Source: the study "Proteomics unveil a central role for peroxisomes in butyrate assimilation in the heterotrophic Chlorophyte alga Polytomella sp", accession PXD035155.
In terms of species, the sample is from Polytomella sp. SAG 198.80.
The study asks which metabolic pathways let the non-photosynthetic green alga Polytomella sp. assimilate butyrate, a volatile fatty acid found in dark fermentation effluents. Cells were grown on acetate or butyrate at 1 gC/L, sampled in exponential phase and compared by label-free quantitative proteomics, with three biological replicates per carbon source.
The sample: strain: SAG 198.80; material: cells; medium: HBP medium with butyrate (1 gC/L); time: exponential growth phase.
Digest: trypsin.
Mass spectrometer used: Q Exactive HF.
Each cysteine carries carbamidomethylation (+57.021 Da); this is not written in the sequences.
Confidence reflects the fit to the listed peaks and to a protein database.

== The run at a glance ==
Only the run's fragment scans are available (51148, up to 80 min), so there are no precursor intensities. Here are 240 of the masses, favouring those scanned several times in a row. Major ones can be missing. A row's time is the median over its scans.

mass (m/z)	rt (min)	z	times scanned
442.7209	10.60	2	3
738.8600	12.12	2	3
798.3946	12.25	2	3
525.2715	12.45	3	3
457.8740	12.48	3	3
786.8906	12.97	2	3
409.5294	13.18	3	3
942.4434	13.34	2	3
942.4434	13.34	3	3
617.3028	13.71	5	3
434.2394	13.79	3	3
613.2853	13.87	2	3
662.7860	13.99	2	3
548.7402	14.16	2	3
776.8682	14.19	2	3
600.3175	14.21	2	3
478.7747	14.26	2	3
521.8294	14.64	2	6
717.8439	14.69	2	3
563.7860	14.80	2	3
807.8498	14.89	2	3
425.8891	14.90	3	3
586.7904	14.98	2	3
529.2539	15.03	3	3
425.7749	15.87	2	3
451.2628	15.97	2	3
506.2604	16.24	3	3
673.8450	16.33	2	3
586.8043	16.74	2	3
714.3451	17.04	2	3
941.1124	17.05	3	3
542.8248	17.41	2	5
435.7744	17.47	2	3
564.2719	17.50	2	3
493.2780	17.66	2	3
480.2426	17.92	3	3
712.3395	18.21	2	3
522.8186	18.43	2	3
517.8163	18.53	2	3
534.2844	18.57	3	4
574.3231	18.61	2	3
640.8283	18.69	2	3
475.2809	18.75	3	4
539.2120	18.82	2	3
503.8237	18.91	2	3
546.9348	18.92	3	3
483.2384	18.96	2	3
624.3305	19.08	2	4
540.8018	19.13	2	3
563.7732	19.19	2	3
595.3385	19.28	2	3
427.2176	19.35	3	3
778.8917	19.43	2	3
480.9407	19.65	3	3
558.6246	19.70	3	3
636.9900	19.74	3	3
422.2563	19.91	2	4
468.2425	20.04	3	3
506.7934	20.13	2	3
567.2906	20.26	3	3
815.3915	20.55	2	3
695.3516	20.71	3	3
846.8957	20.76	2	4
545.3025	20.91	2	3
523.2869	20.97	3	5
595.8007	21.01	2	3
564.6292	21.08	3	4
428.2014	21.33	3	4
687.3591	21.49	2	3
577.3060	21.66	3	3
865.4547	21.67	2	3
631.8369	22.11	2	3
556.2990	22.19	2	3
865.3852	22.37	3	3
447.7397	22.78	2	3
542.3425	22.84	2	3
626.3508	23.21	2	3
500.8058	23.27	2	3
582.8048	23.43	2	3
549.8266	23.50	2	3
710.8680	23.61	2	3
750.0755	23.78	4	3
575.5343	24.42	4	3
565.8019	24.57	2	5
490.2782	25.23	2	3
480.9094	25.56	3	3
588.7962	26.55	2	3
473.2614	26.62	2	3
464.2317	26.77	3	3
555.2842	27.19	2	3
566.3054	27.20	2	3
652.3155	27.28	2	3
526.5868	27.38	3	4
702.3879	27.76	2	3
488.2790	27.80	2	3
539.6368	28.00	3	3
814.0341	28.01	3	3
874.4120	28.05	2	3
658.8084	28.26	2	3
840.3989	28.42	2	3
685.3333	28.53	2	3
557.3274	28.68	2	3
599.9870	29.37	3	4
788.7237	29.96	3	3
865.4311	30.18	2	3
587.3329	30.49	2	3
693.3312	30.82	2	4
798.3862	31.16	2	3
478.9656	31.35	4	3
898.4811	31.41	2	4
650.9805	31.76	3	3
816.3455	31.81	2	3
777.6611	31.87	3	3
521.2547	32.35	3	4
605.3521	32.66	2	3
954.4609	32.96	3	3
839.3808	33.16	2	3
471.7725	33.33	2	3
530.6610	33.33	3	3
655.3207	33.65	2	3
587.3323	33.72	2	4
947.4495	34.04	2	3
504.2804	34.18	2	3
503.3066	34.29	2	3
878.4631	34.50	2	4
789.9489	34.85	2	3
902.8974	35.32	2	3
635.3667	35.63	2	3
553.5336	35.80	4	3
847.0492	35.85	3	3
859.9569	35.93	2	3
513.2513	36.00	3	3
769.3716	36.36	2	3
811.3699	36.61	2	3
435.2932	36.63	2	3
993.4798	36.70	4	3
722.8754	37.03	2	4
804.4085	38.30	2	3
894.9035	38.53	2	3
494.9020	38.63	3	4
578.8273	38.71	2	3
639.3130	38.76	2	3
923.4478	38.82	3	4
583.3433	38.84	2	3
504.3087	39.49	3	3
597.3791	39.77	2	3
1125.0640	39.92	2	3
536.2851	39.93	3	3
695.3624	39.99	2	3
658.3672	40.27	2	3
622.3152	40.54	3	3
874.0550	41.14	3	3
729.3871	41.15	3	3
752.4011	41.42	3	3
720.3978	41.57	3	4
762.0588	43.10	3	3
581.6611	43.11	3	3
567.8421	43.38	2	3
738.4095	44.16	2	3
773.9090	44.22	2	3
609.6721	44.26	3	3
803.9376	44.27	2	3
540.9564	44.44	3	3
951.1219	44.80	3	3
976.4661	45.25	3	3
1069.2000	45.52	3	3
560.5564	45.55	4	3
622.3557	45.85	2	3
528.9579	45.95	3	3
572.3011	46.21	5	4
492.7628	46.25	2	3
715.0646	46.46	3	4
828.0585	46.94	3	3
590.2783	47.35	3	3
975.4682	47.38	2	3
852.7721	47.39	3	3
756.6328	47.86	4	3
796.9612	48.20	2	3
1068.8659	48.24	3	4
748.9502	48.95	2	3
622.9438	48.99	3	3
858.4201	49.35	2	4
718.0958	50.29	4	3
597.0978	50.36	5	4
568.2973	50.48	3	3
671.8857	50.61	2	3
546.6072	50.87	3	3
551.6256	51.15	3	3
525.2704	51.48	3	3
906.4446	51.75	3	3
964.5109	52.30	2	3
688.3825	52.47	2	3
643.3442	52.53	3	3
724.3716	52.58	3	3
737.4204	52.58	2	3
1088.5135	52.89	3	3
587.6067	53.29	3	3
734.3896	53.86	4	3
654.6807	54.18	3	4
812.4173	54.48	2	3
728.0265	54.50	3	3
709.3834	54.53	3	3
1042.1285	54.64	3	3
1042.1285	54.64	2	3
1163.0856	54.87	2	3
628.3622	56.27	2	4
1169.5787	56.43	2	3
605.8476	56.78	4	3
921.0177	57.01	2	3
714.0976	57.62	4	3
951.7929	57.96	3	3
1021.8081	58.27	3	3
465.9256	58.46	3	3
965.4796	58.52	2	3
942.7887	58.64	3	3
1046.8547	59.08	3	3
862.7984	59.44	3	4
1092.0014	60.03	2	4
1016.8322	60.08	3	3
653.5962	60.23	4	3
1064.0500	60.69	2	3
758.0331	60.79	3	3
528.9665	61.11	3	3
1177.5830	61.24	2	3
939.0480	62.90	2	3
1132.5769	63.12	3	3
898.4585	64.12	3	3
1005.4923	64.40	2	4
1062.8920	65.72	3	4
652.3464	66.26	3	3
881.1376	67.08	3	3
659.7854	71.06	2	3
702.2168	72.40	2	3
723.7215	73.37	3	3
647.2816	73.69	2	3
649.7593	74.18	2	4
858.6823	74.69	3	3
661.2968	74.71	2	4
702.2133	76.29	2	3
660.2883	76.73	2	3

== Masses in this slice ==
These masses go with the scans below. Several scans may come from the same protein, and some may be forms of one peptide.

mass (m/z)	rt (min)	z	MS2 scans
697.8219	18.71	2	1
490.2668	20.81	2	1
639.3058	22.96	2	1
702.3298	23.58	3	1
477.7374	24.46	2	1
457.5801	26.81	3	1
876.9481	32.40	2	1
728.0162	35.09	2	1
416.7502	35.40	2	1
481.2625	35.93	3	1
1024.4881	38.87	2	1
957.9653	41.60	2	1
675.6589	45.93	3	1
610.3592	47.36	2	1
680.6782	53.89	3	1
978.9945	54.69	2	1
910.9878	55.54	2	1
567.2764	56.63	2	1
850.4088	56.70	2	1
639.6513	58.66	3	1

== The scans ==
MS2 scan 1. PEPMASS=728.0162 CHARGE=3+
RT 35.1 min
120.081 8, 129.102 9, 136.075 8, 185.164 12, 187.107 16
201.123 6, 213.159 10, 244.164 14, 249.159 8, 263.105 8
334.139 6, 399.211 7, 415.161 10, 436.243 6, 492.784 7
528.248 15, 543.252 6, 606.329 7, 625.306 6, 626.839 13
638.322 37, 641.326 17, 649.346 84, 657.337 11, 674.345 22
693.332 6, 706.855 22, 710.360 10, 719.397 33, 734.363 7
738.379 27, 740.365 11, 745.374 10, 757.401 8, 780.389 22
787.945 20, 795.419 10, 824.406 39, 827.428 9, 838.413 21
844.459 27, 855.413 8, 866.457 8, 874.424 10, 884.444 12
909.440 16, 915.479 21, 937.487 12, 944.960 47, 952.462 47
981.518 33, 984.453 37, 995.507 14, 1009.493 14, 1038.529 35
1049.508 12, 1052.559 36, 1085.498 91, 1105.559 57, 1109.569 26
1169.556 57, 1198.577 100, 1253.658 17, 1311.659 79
Peak assignments:
399.211 → y3
740.365 → y6
855.413 → y7
1085.498 → y9
543.252 → y9^2+
1198.577 → y10
1311.659 → y11
984.453 → b9
187.107 → a2
415.161 → internal PGEM
528.248 → internal PGEMI
Candidate sequences:
1. DVEPGEMIIITEDNQVHSR (90%)
From: amidophosphoribosyltransferase (PPAR00522_LOCUS5685, A0A7S0UV96, Polytomella parva)

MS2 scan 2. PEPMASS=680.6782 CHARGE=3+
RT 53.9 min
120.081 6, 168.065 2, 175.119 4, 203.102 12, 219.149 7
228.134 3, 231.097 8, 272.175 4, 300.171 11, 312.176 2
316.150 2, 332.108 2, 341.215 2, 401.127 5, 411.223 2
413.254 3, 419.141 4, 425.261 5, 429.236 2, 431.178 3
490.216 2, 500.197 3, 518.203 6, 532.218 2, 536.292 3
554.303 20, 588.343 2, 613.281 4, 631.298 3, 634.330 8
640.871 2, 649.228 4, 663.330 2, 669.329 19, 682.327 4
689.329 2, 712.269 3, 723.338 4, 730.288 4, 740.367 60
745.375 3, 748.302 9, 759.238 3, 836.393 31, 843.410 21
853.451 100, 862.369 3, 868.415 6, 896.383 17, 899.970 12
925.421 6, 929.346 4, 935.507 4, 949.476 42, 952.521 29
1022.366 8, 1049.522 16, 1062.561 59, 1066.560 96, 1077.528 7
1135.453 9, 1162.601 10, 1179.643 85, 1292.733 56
Peak assignments:
175.119 → y1
312.176 → y2
425.261 → y3
554.303 → y4
669.329 → y5
740.367 → y6
853.451 → y7
952.521 → y8
1066.560 → y9
1179.643 → y10
1292.733 → y11
231.097 → b2
649.228 → b6
748.302 → b7
536.292 → y4-H2O
723.338 → y6-NH3
730.288 → b7-H2O
203.102 → a2
228.134 → internal LN
316.150 → internal SEV
332.108 → internal ESD
341.215 → internal LLN
419.141 → internal ESDS
429.236 → internal SEVL
431.178 → internal DSEV
Candidate sequences:
1. TESDSEVLLNVLADEIHR (99%)
From: amidophosphoribosyltransferase (PPAR00522_LOCUS5685, A0A7S0UV96, Polytomella parva)

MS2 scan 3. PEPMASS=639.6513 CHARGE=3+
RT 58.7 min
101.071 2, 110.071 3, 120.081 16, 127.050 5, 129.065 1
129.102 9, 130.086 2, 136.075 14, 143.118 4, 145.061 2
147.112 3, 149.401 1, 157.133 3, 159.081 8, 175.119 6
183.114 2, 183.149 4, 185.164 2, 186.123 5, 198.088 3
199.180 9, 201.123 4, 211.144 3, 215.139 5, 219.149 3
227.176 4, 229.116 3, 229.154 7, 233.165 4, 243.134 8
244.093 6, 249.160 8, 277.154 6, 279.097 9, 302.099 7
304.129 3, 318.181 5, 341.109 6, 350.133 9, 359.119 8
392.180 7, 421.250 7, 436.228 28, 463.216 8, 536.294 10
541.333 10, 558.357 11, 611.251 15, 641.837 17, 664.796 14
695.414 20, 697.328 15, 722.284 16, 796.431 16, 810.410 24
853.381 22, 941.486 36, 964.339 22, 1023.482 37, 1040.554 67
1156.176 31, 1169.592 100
Peak assignments:
558.357 → y5
695.414 → y6
941.486 → y8
1040.554 → y9
1169.592 → y10
641.837 → y11^2+
244.093 → b3
359.119 → b4
541.333 → y5-NH3
341.109 → b4-H2O
145.061 → a2
186.123 → internal GK
199.180 → internal LI-CO
201.123 → internal EV-CO
215.139 → internal IE-CO
227.176 → internal LI
229.116 → internal EV
243.134 → internal IE
249.160 → internal YL-CO
277.154 → internal YL
279.097 → internal DY
302.099 → internal DAD
350.133 → internal ADY
392.180 → internal DYL
436.228 → internal HQLG
463.216 → internal ADYL
101.071 → immonium Q
110.071 → immonium H
136.075 → immonium Y
Candidate sequences:
1. GDADYLIEVMDHQLGKL (99%)
From: alanine--glyoxylate transaminase (PPAR00522_LOCUS1569, A0A6U0TKB8, Polytomella parva)

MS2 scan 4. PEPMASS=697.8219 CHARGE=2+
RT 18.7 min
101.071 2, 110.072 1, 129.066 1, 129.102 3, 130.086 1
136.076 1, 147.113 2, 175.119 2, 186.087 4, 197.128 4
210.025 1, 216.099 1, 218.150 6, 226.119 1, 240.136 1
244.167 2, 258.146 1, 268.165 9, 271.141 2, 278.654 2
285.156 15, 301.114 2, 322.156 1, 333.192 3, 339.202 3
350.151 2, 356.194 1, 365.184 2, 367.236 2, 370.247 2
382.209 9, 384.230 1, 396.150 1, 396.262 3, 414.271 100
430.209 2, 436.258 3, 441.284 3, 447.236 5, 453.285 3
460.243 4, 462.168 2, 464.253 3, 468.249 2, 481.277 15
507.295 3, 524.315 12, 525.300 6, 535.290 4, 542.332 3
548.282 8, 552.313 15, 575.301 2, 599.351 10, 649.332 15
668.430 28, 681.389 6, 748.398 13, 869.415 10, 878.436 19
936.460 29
Peak assignments:
147.113 → y1
333.192 → y2
447.236 → y3
548.282 → y4
649.332 → y5
748.398 → y6
936.460 → y8
186.087 → b2
301.114 → b3
129.102 → y1-H2O
130.086 → y1-NH3
430.209 → y3-NH3
101.071 → immonium Q
Candidate sequences:
1. GQDSAGMVTTNWK (99%)
From: amidophosphoribosyltransferase (PPAR00522_LOCUS5685, A0A7S0UV96, Polytomella parva)

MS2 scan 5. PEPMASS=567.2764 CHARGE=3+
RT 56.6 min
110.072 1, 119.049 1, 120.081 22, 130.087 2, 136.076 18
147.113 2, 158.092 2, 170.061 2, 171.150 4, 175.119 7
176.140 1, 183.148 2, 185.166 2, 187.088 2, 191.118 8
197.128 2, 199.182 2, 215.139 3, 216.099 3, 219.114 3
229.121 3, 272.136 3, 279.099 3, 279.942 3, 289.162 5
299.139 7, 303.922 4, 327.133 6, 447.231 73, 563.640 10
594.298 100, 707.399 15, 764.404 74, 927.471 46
Peak assignments:
175.119 → y1
289.162 → y2
594.298 → y5
764.404 → y7
927.471 → y8
219.114 → b2
447.231 → b4
158.092 → y1-NH3
272.136 → y2-NH3
191.118 → a2
216.099 → internal TN
229.121 → internal LD
279.099 → internal DY
299.139 → internal YY-CO
327.133 → internal YY
120.081 → immonium F
136.076 → immonium Y
Candidate sequences:
1. AFLDYYYGLFGTNR (99%)
From: NTF2-related export protein (PPAR00522_LOCUS16793, A0A7S0V9N3, Polytomella parva)

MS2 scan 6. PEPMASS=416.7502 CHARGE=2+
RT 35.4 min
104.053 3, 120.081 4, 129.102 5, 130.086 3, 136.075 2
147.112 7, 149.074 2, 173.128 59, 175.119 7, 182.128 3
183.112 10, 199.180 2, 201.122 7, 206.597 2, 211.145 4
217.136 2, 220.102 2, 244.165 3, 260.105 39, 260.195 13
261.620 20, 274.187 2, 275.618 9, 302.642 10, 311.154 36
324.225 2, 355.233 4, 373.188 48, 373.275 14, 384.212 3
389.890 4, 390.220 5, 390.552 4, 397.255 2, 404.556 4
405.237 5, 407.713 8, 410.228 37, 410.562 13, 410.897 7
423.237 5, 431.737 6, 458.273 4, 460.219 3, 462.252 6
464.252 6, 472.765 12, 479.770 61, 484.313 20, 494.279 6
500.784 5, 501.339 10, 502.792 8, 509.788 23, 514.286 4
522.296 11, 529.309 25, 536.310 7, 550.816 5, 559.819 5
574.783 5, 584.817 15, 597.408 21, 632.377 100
Peak assignments:
147.112 → y1
260.195 → y2
373.275 → y3
501.339 → y4
632.377 → y5
201.122 → b2
460.219 → b4
129.102 → y1-H2O
130.086 → y1-NH3
484.313 → y4-NH3
183.112 → b2-H2O
173.128 → a2
355.233 → internal QLL
373.188 → internal LMQ
104.053 → immonium M
Candidate sequences:
1. SLMQLLK (99%)
From: amidophosphoribosyltransferase (PPAR00522_LOCUS5685, A0A7S0UV96, Polytomella parva)

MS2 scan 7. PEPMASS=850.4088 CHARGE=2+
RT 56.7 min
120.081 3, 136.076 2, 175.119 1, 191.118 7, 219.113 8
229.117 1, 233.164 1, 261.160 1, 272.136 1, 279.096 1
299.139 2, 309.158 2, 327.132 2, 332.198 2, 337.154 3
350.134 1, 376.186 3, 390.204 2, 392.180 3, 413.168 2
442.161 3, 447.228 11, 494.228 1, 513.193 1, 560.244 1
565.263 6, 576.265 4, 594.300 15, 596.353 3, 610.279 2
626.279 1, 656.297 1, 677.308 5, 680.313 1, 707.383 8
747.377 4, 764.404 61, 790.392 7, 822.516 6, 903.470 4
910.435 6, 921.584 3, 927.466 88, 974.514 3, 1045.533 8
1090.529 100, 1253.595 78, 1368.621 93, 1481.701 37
Same neutral mass as scan 5, at another charge and at about the same time. Recurring here: that scan's b2, b4, y1, y5, y7 and y8.
Peak assignments:
175.119 → y1
594.300 → y5
707.383 → y6
764.404 → y7
927.466 → y8
1090.529 → y9
1368.621 → y11
1481.701 → y12
219.113 → b2
332.198 → b3
447.228 → b4
610.279 → b5
1253.595 → b10
272.136 → y2-NH3
747.377 → y7-NH3
910.435 → y8-NH3
191.118 → a2
229.117 → internal LD
233.164 → internal FL-CO
261.160 → internal FL
279.096 → internal DY
299.139 → internal YY-CO
327.132 → internal YY
376.186 → internal FLD
392.180 → internal LDY
442.161 → internal DYY
120.081 → immonium F
136.076 → immonium Y
Candidate sequences:
1. AFLDYYYGLFGTNR (99%)
From: NTF2-related export protein (PPAR00522_LOCUS16793, A0A7S0V9N3, Polytomella parva)

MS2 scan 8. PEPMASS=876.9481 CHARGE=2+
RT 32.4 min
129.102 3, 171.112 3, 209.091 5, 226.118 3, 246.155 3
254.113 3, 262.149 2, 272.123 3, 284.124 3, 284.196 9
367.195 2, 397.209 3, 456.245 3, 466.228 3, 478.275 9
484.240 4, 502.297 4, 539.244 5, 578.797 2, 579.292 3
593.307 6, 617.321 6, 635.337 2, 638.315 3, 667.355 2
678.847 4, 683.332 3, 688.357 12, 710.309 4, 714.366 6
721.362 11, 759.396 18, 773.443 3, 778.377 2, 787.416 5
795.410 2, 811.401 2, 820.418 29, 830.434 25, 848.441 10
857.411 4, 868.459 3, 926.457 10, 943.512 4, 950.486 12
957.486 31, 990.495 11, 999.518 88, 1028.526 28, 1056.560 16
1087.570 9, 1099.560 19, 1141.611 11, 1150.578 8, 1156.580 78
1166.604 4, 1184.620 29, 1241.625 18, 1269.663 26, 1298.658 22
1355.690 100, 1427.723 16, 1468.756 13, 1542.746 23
Peak assignments:
478.275 → y4
593.307 → y5
721.362 → y6
820.418 → y7
957.486 → y8
1028.526 → y9
1099.560 → y10
1156.580 → y11
578.797 → y11^2+
1269.663 → y12
635.337 → y12^2+
678.847 → y13^2+
1427.723 → y14
714.366 → y14^2+
1542.746 → y15
397.209 → b4
484.240 → b5
638.315 → b13^2+
811.401 → y16-H2O^2+
466.228 → b5-H2O
456.245 → a5
868.459 → precursor-NH3^2+
284.124 → internal PDA
Candidate sequences:
1. LPDASLGAAHVQDVFGR (75%)

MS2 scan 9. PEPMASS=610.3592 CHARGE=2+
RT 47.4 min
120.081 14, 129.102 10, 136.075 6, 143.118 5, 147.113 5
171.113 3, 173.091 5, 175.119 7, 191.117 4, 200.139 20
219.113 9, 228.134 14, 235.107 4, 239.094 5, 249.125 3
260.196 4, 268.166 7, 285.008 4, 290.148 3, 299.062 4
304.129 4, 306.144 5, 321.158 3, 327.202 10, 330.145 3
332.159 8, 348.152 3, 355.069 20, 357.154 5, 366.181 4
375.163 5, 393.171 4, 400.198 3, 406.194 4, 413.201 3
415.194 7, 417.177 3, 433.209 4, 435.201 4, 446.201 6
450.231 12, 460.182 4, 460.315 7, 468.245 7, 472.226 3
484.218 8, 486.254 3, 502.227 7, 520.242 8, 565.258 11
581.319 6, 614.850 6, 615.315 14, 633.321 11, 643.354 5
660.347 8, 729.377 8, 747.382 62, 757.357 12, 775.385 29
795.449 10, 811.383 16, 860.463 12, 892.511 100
Peak assignments:
147.113 → y1
260.196 → y2
460.315 → y4
892.511 → y8
228.134 → b2
327.202 → b3
129.102 → y1-H2O
200.139 → a2
332.159 → internal PSF
433.209 → internal PSFT
520.242 → internal PSFTS
633.321 → internal PSFTSI
120.081 → immonium F
Candidate sequences:
1. NLVPSFTSILK isolated at M+1 (99%)
From: Clathrin/coatomer adaptor adaptin-like N-terminal domain-containing protein (PPAR00522_LOCUS12226, A0A7S0YEW2, Polytomella parva)

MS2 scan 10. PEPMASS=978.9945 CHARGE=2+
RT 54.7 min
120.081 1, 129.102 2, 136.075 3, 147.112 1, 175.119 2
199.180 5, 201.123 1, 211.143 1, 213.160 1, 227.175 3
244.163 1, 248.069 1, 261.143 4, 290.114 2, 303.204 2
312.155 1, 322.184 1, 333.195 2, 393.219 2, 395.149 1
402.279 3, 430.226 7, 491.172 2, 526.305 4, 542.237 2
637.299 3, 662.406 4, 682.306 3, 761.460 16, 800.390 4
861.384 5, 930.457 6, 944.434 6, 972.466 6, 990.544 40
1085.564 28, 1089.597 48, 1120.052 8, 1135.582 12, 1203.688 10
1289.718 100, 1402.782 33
Peak assignments:
175.119 → y1
322.184 → y2
393.219 → y3
662.406 → y6
761.460 → y7
990.544 → y9
1089.597 → y10
1289.718 → y12
1402.782 → y13
395.149 → b4
290.114 → b3-H2O
201.123 → internal IS
213.160 → internal LV
248.069 → internal SC
120.081 → immonium F
136.075 → immonium Y
Candidate sequences:
1. GSYSCISLVNDVGLVAFR (99%)
From: amidophosphoribosyltransferase (PPAR00522_LOCUS5685, A0A7S0UV96, Polytomella parva)

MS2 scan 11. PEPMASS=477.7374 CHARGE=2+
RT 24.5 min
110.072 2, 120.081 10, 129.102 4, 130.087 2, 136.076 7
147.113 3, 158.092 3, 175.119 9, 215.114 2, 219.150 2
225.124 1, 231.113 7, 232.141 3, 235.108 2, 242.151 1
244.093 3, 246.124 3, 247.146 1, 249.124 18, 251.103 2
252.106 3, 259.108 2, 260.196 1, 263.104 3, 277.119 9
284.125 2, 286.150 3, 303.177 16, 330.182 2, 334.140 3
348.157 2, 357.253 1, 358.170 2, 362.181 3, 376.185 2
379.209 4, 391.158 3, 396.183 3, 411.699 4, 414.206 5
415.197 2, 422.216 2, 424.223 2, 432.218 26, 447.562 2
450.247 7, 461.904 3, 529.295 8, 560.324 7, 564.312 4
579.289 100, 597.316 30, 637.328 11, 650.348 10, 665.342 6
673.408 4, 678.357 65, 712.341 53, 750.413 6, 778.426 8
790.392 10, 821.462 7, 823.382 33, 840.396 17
Peak assignments:
175.119 → y1
232.141 → y2
303.177 → y3
432.218 → y4
579.289 → y5
678.357 → y6
277.119 → b2
376.185 → b3
158.092 → y1-NH3
215.114 → y2-NH3
286.150 → y3-NH3
414.206 → y4-H2O
415.197 → y4-NH3
259.108 → b2-H2O
358.170 → b3-H2O
249.124 → a2
219.150 → internal FV-CO
247.146 → internal FV
348.157 → internal FEA
120.081 → immonium F
Candidate sequences:
1. EFVFEAGR (99%)
From: amidophosphoribosyltransferase (PPAR00522_LOCUS5685, A0A7S0UV96, Polytomella parva)

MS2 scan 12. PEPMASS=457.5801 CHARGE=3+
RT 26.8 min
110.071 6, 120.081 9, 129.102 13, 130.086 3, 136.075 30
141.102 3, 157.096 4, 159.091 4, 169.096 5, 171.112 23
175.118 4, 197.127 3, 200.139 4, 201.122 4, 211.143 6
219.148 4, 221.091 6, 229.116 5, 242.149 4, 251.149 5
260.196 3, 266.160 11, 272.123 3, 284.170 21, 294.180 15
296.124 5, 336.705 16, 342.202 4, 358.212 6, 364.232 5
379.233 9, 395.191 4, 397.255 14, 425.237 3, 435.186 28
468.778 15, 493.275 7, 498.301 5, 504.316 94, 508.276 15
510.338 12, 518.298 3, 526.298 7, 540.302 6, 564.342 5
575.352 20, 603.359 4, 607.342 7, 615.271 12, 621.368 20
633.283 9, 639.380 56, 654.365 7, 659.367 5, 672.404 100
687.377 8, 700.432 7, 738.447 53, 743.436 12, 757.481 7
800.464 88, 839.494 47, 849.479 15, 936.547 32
Peak assignments:
284.170 → y2
397.255 → y3
510.338 → y4
639.380 → y5
738.447 → y6
839.494 → y7
936.547 → y8
468.778 → y8^2+
221.091 → b2
435.186 → b4
633.283 → b6
129.102 → y1-H2O
130.086 → y1-NH3
266.160 → y2-H2O
621.368 → y5-H2O
615.271 → b6-H2O
272.123 → internal GVD
342.202 → internal VEL
364.232 → internal LLH
493.275 → internal ELLH
540.302 → internal PTVEL
110.071 → immonium H
136.075 → immonium Y
Candidate sequences:
1. YGVDPTVELLHK (99%)
From: Uncharacterized protein (PPAR00522_LOCUS13675, A0A7S0YIY4, Polytomella parva)
Probable co-eluting peptide: IGAPAPLFK (2+), giving b2 171.112, b3 242.149, y2 294.180, y4 504.316, y5 575.352, y6 672.404, y8 800.464

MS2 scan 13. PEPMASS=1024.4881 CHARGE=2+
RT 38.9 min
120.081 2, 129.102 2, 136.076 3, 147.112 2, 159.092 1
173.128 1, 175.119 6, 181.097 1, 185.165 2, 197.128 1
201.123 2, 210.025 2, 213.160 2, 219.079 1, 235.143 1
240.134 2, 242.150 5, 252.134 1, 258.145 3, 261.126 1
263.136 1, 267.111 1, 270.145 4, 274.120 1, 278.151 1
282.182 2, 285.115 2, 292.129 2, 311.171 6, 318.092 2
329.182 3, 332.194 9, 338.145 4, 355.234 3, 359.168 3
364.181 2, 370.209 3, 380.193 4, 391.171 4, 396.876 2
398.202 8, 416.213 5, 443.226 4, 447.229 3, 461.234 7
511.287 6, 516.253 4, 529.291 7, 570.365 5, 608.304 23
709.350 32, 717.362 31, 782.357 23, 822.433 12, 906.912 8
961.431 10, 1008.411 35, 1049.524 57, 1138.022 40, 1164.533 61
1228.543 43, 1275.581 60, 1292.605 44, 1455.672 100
Peak assignments:
147.112 → y1
332.194 → y3
461.234 → y4
608.304 → y5
709.350 → y6
822.433 → y7
1228.543 → y11
242.150 → b3
329.182 → b4
416.213 → b5
529.291 → b6
129.102 → y1-H2O
258.145 → y2-NH3
443.226 → y4-H2O
1049.524 → y10-CH4SO
1292.605 → y12-CH4SO
1455.672 → y13-CH4SO
311.171 → b4-H2O
398.202 → b5-H2O
511.287 → b6-H2O
120.081 → immonium F
136.076 → immonium Y
Candidate sequences:
1. AGLSSLYQDGSM(+15.99)LTFEGQK (99%)
From: NTF2-related export protein (PPAR00522_LOCUS16793, A0A7S0V9N3, Polytomella parva)

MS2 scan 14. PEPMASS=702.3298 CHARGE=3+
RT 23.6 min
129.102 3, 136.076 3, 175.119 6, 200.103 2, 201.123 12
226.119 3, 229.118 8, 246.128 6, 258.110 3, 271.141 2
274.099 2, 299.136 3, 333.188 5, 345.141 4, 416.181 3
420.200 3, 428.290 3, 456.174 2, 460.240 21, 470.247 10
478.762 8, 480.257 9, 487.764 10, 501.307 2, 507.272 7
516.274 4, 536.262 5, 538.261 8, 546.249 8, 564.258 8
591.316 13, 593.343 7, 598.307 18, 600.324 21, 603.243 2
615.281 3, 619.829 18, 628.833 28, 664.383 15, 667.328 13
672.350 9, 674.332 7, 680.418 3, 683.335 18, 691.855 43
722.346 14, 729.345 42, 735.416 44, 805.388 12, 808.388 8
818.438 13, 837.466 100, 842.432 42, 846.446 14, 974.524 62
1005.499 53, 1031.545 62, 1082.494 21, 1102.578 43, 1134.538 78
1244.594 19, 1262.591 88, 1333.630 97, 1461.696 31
Peak assignments:
175.119 → y1
333.188 → y3
470.247 → y4
598.307 → y5
729.345 → y6
842.432 → y7
1005.499 → y8
1134.538 → y9
1262.591 → y10
1333.630 → y11
1461.696 → y12
229.118 → b2
1244.594 → y10-H2O
722.346 → y12-H2O^2+
201.123 → a2
200.103 → internal AQ
258.110 → internal QE
271.141 → internal AAQ
345.141 → internal SGEA
136.076 → immonium Y
Candidate sequences:
1. VESGEAAQAQEYLMQHSAR (99%)
From: Acyl-[acyl-carrier-protein] desaturase (PPAR00522_LOCUS7100, A0A7S0UXQ4, Polytomella parva)

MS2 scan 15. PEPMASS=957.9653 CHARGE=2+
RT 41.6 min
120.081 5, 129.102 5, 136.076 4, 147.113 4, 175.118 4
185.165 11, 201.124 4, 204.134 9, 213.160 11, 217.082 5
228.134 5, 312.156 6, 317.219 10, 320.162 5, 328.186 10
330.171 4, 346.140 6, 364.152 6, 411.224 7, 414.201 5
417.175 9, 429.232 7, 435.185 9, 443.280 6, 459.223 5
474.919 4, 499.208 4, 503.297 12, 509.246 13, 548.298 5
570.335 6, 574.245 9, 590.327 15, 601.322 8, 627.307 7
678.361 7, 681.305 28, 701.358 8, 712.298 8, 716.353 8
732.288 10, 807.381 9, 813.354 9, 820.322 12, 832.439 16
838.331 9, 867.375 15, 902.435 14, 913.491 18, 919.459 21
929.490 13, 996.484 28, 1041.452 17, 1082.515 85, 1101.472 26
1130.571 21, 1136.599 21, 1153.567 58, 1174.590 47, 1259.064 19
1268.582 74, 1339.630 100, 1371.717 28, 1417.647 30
Peak assignments:
147.113 → y1
204.134 → y2
317.219 → y3
503.297 → y4
590.327 → y5
832.439 → y7
919.459 → y8
1082.515 → y9
1153.567 → y10
1268.582 → y11
1339.630 → y12
213.160 → b2
328.186 → b3
429.232 → b4
996.484 → b9
129.102 → y1-H2O
701.358 → y6-NH3
902.435 → y8-NH3
411.224 → b4-H2O
185.165 → a2
217.082 → internal DT
320.162 → internal TFA
346.140 → internal DTF-H2O
364.152 → internal DTF
417.175 → internal SNQS
435.185 → internal DTFA
120.081 → immonium F
136.076 → immonium Y
Candidate sequences:
1. VLDTFADAYSNQSWIGK (99%)
From: Uncharacterized protein (PPAR00522_LOCUS13675, A0A7S0YIY4, Polytomella parva)

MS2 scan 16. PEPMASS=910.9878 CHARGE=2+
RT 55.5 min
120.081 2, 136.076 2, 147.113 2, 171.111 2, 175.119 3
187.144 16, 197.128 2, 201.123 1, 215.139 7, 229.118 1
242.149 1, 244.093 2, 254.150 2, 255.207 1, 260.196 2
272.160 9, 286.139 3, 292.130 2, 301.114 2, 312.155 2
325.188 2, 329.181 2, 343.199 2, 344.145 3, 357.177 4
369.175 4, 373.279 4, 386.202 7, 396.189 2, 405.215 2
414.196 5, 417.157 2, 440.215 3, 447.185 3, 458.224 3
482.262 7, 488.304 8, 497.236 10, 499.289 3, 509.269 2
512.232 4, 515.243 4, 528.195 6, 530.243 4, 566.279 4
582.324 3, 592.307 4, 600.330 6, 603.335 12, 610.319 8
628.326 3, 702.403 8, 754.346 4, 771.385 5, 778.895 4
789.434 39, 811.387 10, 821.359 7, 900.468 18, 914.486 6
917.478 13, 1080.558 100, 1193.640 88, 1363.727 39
Peak assignments:
147.113 → y1
260.196 → y2
373.279 → y3
488.304 → y4
603.335 → y5
702.403 → y6
789.434 → y7
1080.558 → y9
1193.640 → y10
215.139 → b2
272.160 → b3
343.199 → b4
458.224 → b5
515.243 → b6
628.326 → b7
900.468 → y8-NH3
197.128 → b2-H2O
254.150 → b3-H2O
325.188 → b4-H2O
440.215 → b5-H2O
497.236 → b6-H2O
610.319 → b7-H2O
187.144 → a2
600.330 → a7
171.111 → internal LG
201.123 → internal DL-CO
229.118 → internal DL
242.149 → internal LGA
244.093 → internal GAD
286.139 → internal DGL
292.130 → internal YQ
301.114 → internal GADG
344.145 → internal DDL
357.177 → internal LGAD
405.215 → internal LYQ
136.076 → immonium Y
Candidate sequences:
1. TLGADGLLYQSVDDLIK (99%)
From: amidophosphoribosyltransferase (PPAR00522_LOCUS5685, A0A7S0UV96, Polytomella parva)

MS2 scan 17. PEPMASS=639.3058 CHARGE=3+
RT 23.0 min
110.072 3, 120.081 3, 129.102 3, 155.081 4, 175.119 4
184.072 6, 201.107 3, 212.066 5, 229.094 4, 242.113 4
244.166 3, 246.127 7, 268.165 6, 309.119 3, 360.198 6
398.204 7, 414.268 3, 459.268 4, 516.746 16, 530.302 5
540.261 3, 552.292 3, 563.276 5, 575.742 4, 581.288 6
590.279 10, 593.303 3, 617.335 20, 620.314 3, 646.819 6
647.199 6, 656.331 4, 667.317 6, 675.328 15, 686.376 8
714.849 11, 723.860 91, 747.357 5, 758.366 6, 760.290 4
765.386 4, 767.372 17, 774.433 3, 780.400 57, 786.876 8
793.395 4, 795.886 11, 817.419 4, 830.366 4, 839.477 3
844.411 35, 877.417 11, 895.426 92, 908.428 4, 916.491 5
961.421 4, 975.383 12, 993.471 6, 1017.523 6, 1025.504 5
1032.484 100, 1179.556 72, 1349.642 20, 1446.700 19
Peak assignments:
175.119 → y1
360.198 → y3
459.268 → y4
530.302 → y5
617.335 → y6
780.400 → y7
895.426 → y8
1032.484 → y9
516.746 → y9^2+
1179.556 → y10
590.279 → y10^2+
646.819 → y11^2+
1349.642 → y12
675.328 → y12^2+
1446.700 → y13
723.860 → y13^2+
767.372 → y14^2+
795.886 → y15^2+
844.411 → y16^2+
563.276 → y16^3+
229.094 → b2
877.417 → y8-H2O
714.849 → y13-H2O^2+
758.366 → y14-H2O^2+
786.876 → y15-H2O^2+
212.066 → b2-NH3
309.119 → b3-NH3
155.081 → internal PG
242.113 → internal PGS
268.165 → internal PGL
552.292 → internal PGLFH
667.317 → internal PGLFHD
110.072 → immonium H
120.081 → immonium F
Candidate sequences:
1. NNPGSPGLFHDYSAVANR (99%)
From: Acyl-[acyl-carrier-protein] desaturase (PPAR00522_LOCUS7100, A0A7S0UXQ4, Polytomella parva)

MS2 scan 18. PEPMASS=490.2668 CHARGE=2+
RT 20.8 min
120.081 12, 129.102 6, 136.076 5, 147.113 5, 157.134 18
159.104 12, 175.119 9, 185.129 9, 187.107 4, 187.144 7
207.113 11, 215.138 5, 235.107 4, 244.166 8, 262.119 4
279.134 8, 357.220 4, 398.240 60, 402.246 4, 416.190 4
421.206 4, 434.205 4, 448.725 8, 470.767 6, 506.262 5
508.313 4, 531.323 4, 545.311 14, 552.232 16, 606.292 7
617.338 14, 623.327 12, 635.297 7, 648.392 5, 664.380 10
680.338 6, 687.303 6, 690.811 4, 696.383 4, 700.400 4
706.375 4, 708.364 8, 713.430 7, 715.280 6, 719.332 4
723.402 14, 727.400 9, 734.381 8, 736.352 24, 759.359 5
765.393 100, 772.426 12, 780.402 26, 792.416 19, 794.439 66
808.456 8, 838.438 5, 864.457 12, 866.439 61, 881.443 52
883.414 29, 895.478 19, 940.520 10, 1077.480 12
Peak assignments:
147.113 → y1
244.166 → y2
398.240 → y4
545.311 → y5
708.364 → y6
765.393 → y7
866.439 → y8
215.138 → b2
129.102 → y1-H2O
187.144 → a2
120.081 → immonium F
136.076 → immonium Y
Candidate sequences:
1. LTGYFPGPK (99%)
From: E2 ubiquitin-conjugating enzyme (PPAR00522_LOCUS8571, A0A7S0V1Z9, Polytomella parva)

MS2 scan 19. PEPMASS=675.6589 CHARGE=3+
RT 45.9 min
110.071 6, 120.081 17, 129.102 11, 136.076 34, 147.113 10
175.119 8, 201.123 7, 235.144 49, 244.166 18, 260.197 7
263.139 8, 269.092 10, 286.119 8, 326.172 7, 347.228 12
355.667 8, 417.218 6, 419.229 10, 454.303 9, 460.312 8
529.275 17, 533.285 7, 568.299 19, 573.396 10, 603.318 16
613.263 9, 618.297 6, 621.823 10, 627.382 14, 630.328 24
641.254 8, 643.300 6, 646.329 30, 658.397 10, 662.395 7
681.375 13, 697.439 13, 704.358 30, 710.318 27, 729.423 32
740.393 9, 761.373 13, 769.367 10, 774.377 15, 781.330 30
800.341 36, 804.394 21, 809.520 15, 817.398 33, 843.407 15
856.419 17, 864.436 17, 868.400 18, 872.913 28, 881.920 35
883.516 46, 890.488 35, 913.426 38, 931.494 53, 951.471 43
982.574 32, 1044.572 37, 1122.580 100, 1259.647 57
Peak assignments:
147.113 → y1
260.197 → y2
347.228 → y3
460.312 → y4
573.396 → y5
1122.580 → y10
1259.647 → y11
630.328 → y11^2+
817.398 → y15^2+
881.920 → y16^2+
263.139 → b2
129.102 → y1-H2O
872.913 → y16-H2O^2+
235.144 → a2
110.071 → immonium H
136.076 → immonium Y
Candidate sequences:
1. YVESSAEHSAMMELLSLK (99%)
From: Uncharacterized protein (PPAR00522_LOCUS17385, A0A7S0VIV4, Polytomella parva)

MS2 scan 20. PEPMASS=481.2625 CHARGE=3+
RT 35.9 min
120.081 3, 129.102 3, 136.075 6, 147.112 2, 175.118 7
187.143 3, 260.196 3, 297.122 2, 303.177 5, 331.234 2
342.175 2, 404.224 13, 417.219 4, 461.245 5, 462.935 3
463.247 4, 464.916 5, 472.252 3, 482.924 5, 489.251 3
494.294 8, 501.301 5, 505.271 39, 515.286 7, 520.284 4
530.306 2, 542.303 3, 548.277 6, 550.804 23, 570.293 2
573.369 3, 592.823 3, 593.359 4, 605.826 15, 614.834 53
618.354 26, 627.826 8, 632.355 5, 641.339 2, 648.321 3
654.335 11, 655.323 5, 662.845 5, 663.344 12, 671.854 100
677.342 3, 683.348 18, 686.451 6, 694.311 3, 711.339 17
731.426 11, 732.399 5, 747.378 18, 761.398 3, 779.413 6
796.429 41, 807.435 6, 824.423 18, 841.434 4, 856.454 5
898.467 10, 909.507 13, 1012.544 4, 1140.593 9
Peak assignments: none
Candidate sequences: no confident match

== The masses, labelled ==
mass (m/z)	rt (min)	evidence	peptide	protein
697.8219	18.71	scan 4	GQDSAGMVTTNWK	amidophosphoribosyltransferase (A0A7S0UV96)
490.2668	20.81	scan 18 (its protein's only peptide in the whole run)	LTGYFPGPK	E2 ubiquitin-conjugating enzyme (A0A7S0V1Z9) (rests on one peptide)
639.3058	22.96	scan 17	NNPGSPGLFHDYSAVANR	Acyl-[acyl-carrier-protein] desaturase (A0A7S0UXQ4)
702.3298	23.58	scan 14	VESGEAAQAQEYLMQHSAR	Acyl-[acyl-carrier-protein] desaturase (A0A7S0UXQ4)
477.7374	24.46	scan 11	EFVFEAGR	amidophosphoribosyltransferase (A0A7S0UV96)
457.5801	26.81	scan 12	YGVDPTVELLHK	Uncharacterized protein (A0A7S0YIY4)
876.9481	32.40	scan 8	LPDASLGAAHVQDVFGR (uncertain)	-
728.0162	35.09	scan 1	DVEPGEMIIITEDNQVHSR	amidophosphoribosyltransferase (A0A7S0UV96)
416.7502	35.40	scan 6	SLMQLLK	amidophosphoribosyltransferase (A0A7S0UV96)
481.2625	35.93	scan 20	unknown	-
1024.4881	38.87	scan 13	AGLSSLYQDGSM(+15.99)LTFEGQK	NTF2-related export protein (A0A7S0V9N3)
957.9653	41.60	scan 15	VLDTFADAYSNQSWIGK	Uncharacterized protein (A0A7S0YIY4)
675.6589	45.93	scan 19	YVESSAEHSAMMELLSLK	Uncharacterized protein (A0A7S0VIV4)
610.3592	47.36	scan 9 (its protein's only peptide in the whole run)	NLVPSFTSILK isolated at M+1	Clathrin/coatomer adaptor adaptin-like N-terminal domain-containing protein (A0A7S0YEW2) (rests on one peptide)
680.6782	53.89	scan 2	TESDSEVLLNVLADEIHR	amidophosphoribosyltransferase (A0A7S0UV96)
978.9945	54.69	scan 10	GSYSCISLVNDVGLVAFR	amidophosphoribosyltransferase (A0A7S0UV96)
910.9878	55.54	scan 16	TLGADGLLYQSVDDLIK	amidophosphoribosyltransferase (A0A7S0UV96)
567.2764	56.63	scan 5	AFLDYYYGLFGTNR	NTF2-related export protein (A0A7S0V9N3)
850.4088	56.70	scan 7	AFLDYYYGLFGTNR	NTF2-related export protein (A0A7S0V9N3)
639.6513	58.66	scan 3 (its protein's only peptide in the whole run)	GDADYLIEVMDHQLGKL	alanine--glyoxylate transaminase (A0A6U0TKB8) (rests on one peptide)

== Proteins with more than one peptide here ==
- Scans 1, 2, 4, 6, 10, 11 and 16: 7 peptides of amidophosphoribosyltransferase (PPAR00522_LOCUS5685, A0A7S0UV96, Polytomella parva). These scans cover residues 112-124, 212-229, 248-280, 320-338 and 522-538 of its 601 residues.
- Scans 5, 7 and 13: 2 peptides of NTF2-related export protein (PPAR00522_LOCUS16793, A0A7S0V9N3, Polytomella parva). These scans cover residues 19-51 of its 131 residues.
- Scans 12 and 15: 2 peptides of Uncharacterized protein (PPAR00522_LOCUS13675, A0A7S0YIY4, Polytomella parva). These scans cover residues 104-120 and 155-166 of its 240 residues.
- Scans 14 and 17: 2 peptides of Acyl-[acyl-carrier-protein] desaturase (PPAR00522_LOCUS7100, A0A7S0UXQ4, Polytomella parva). These scans cover residues 378-395 and 422-440 of its 476 residues.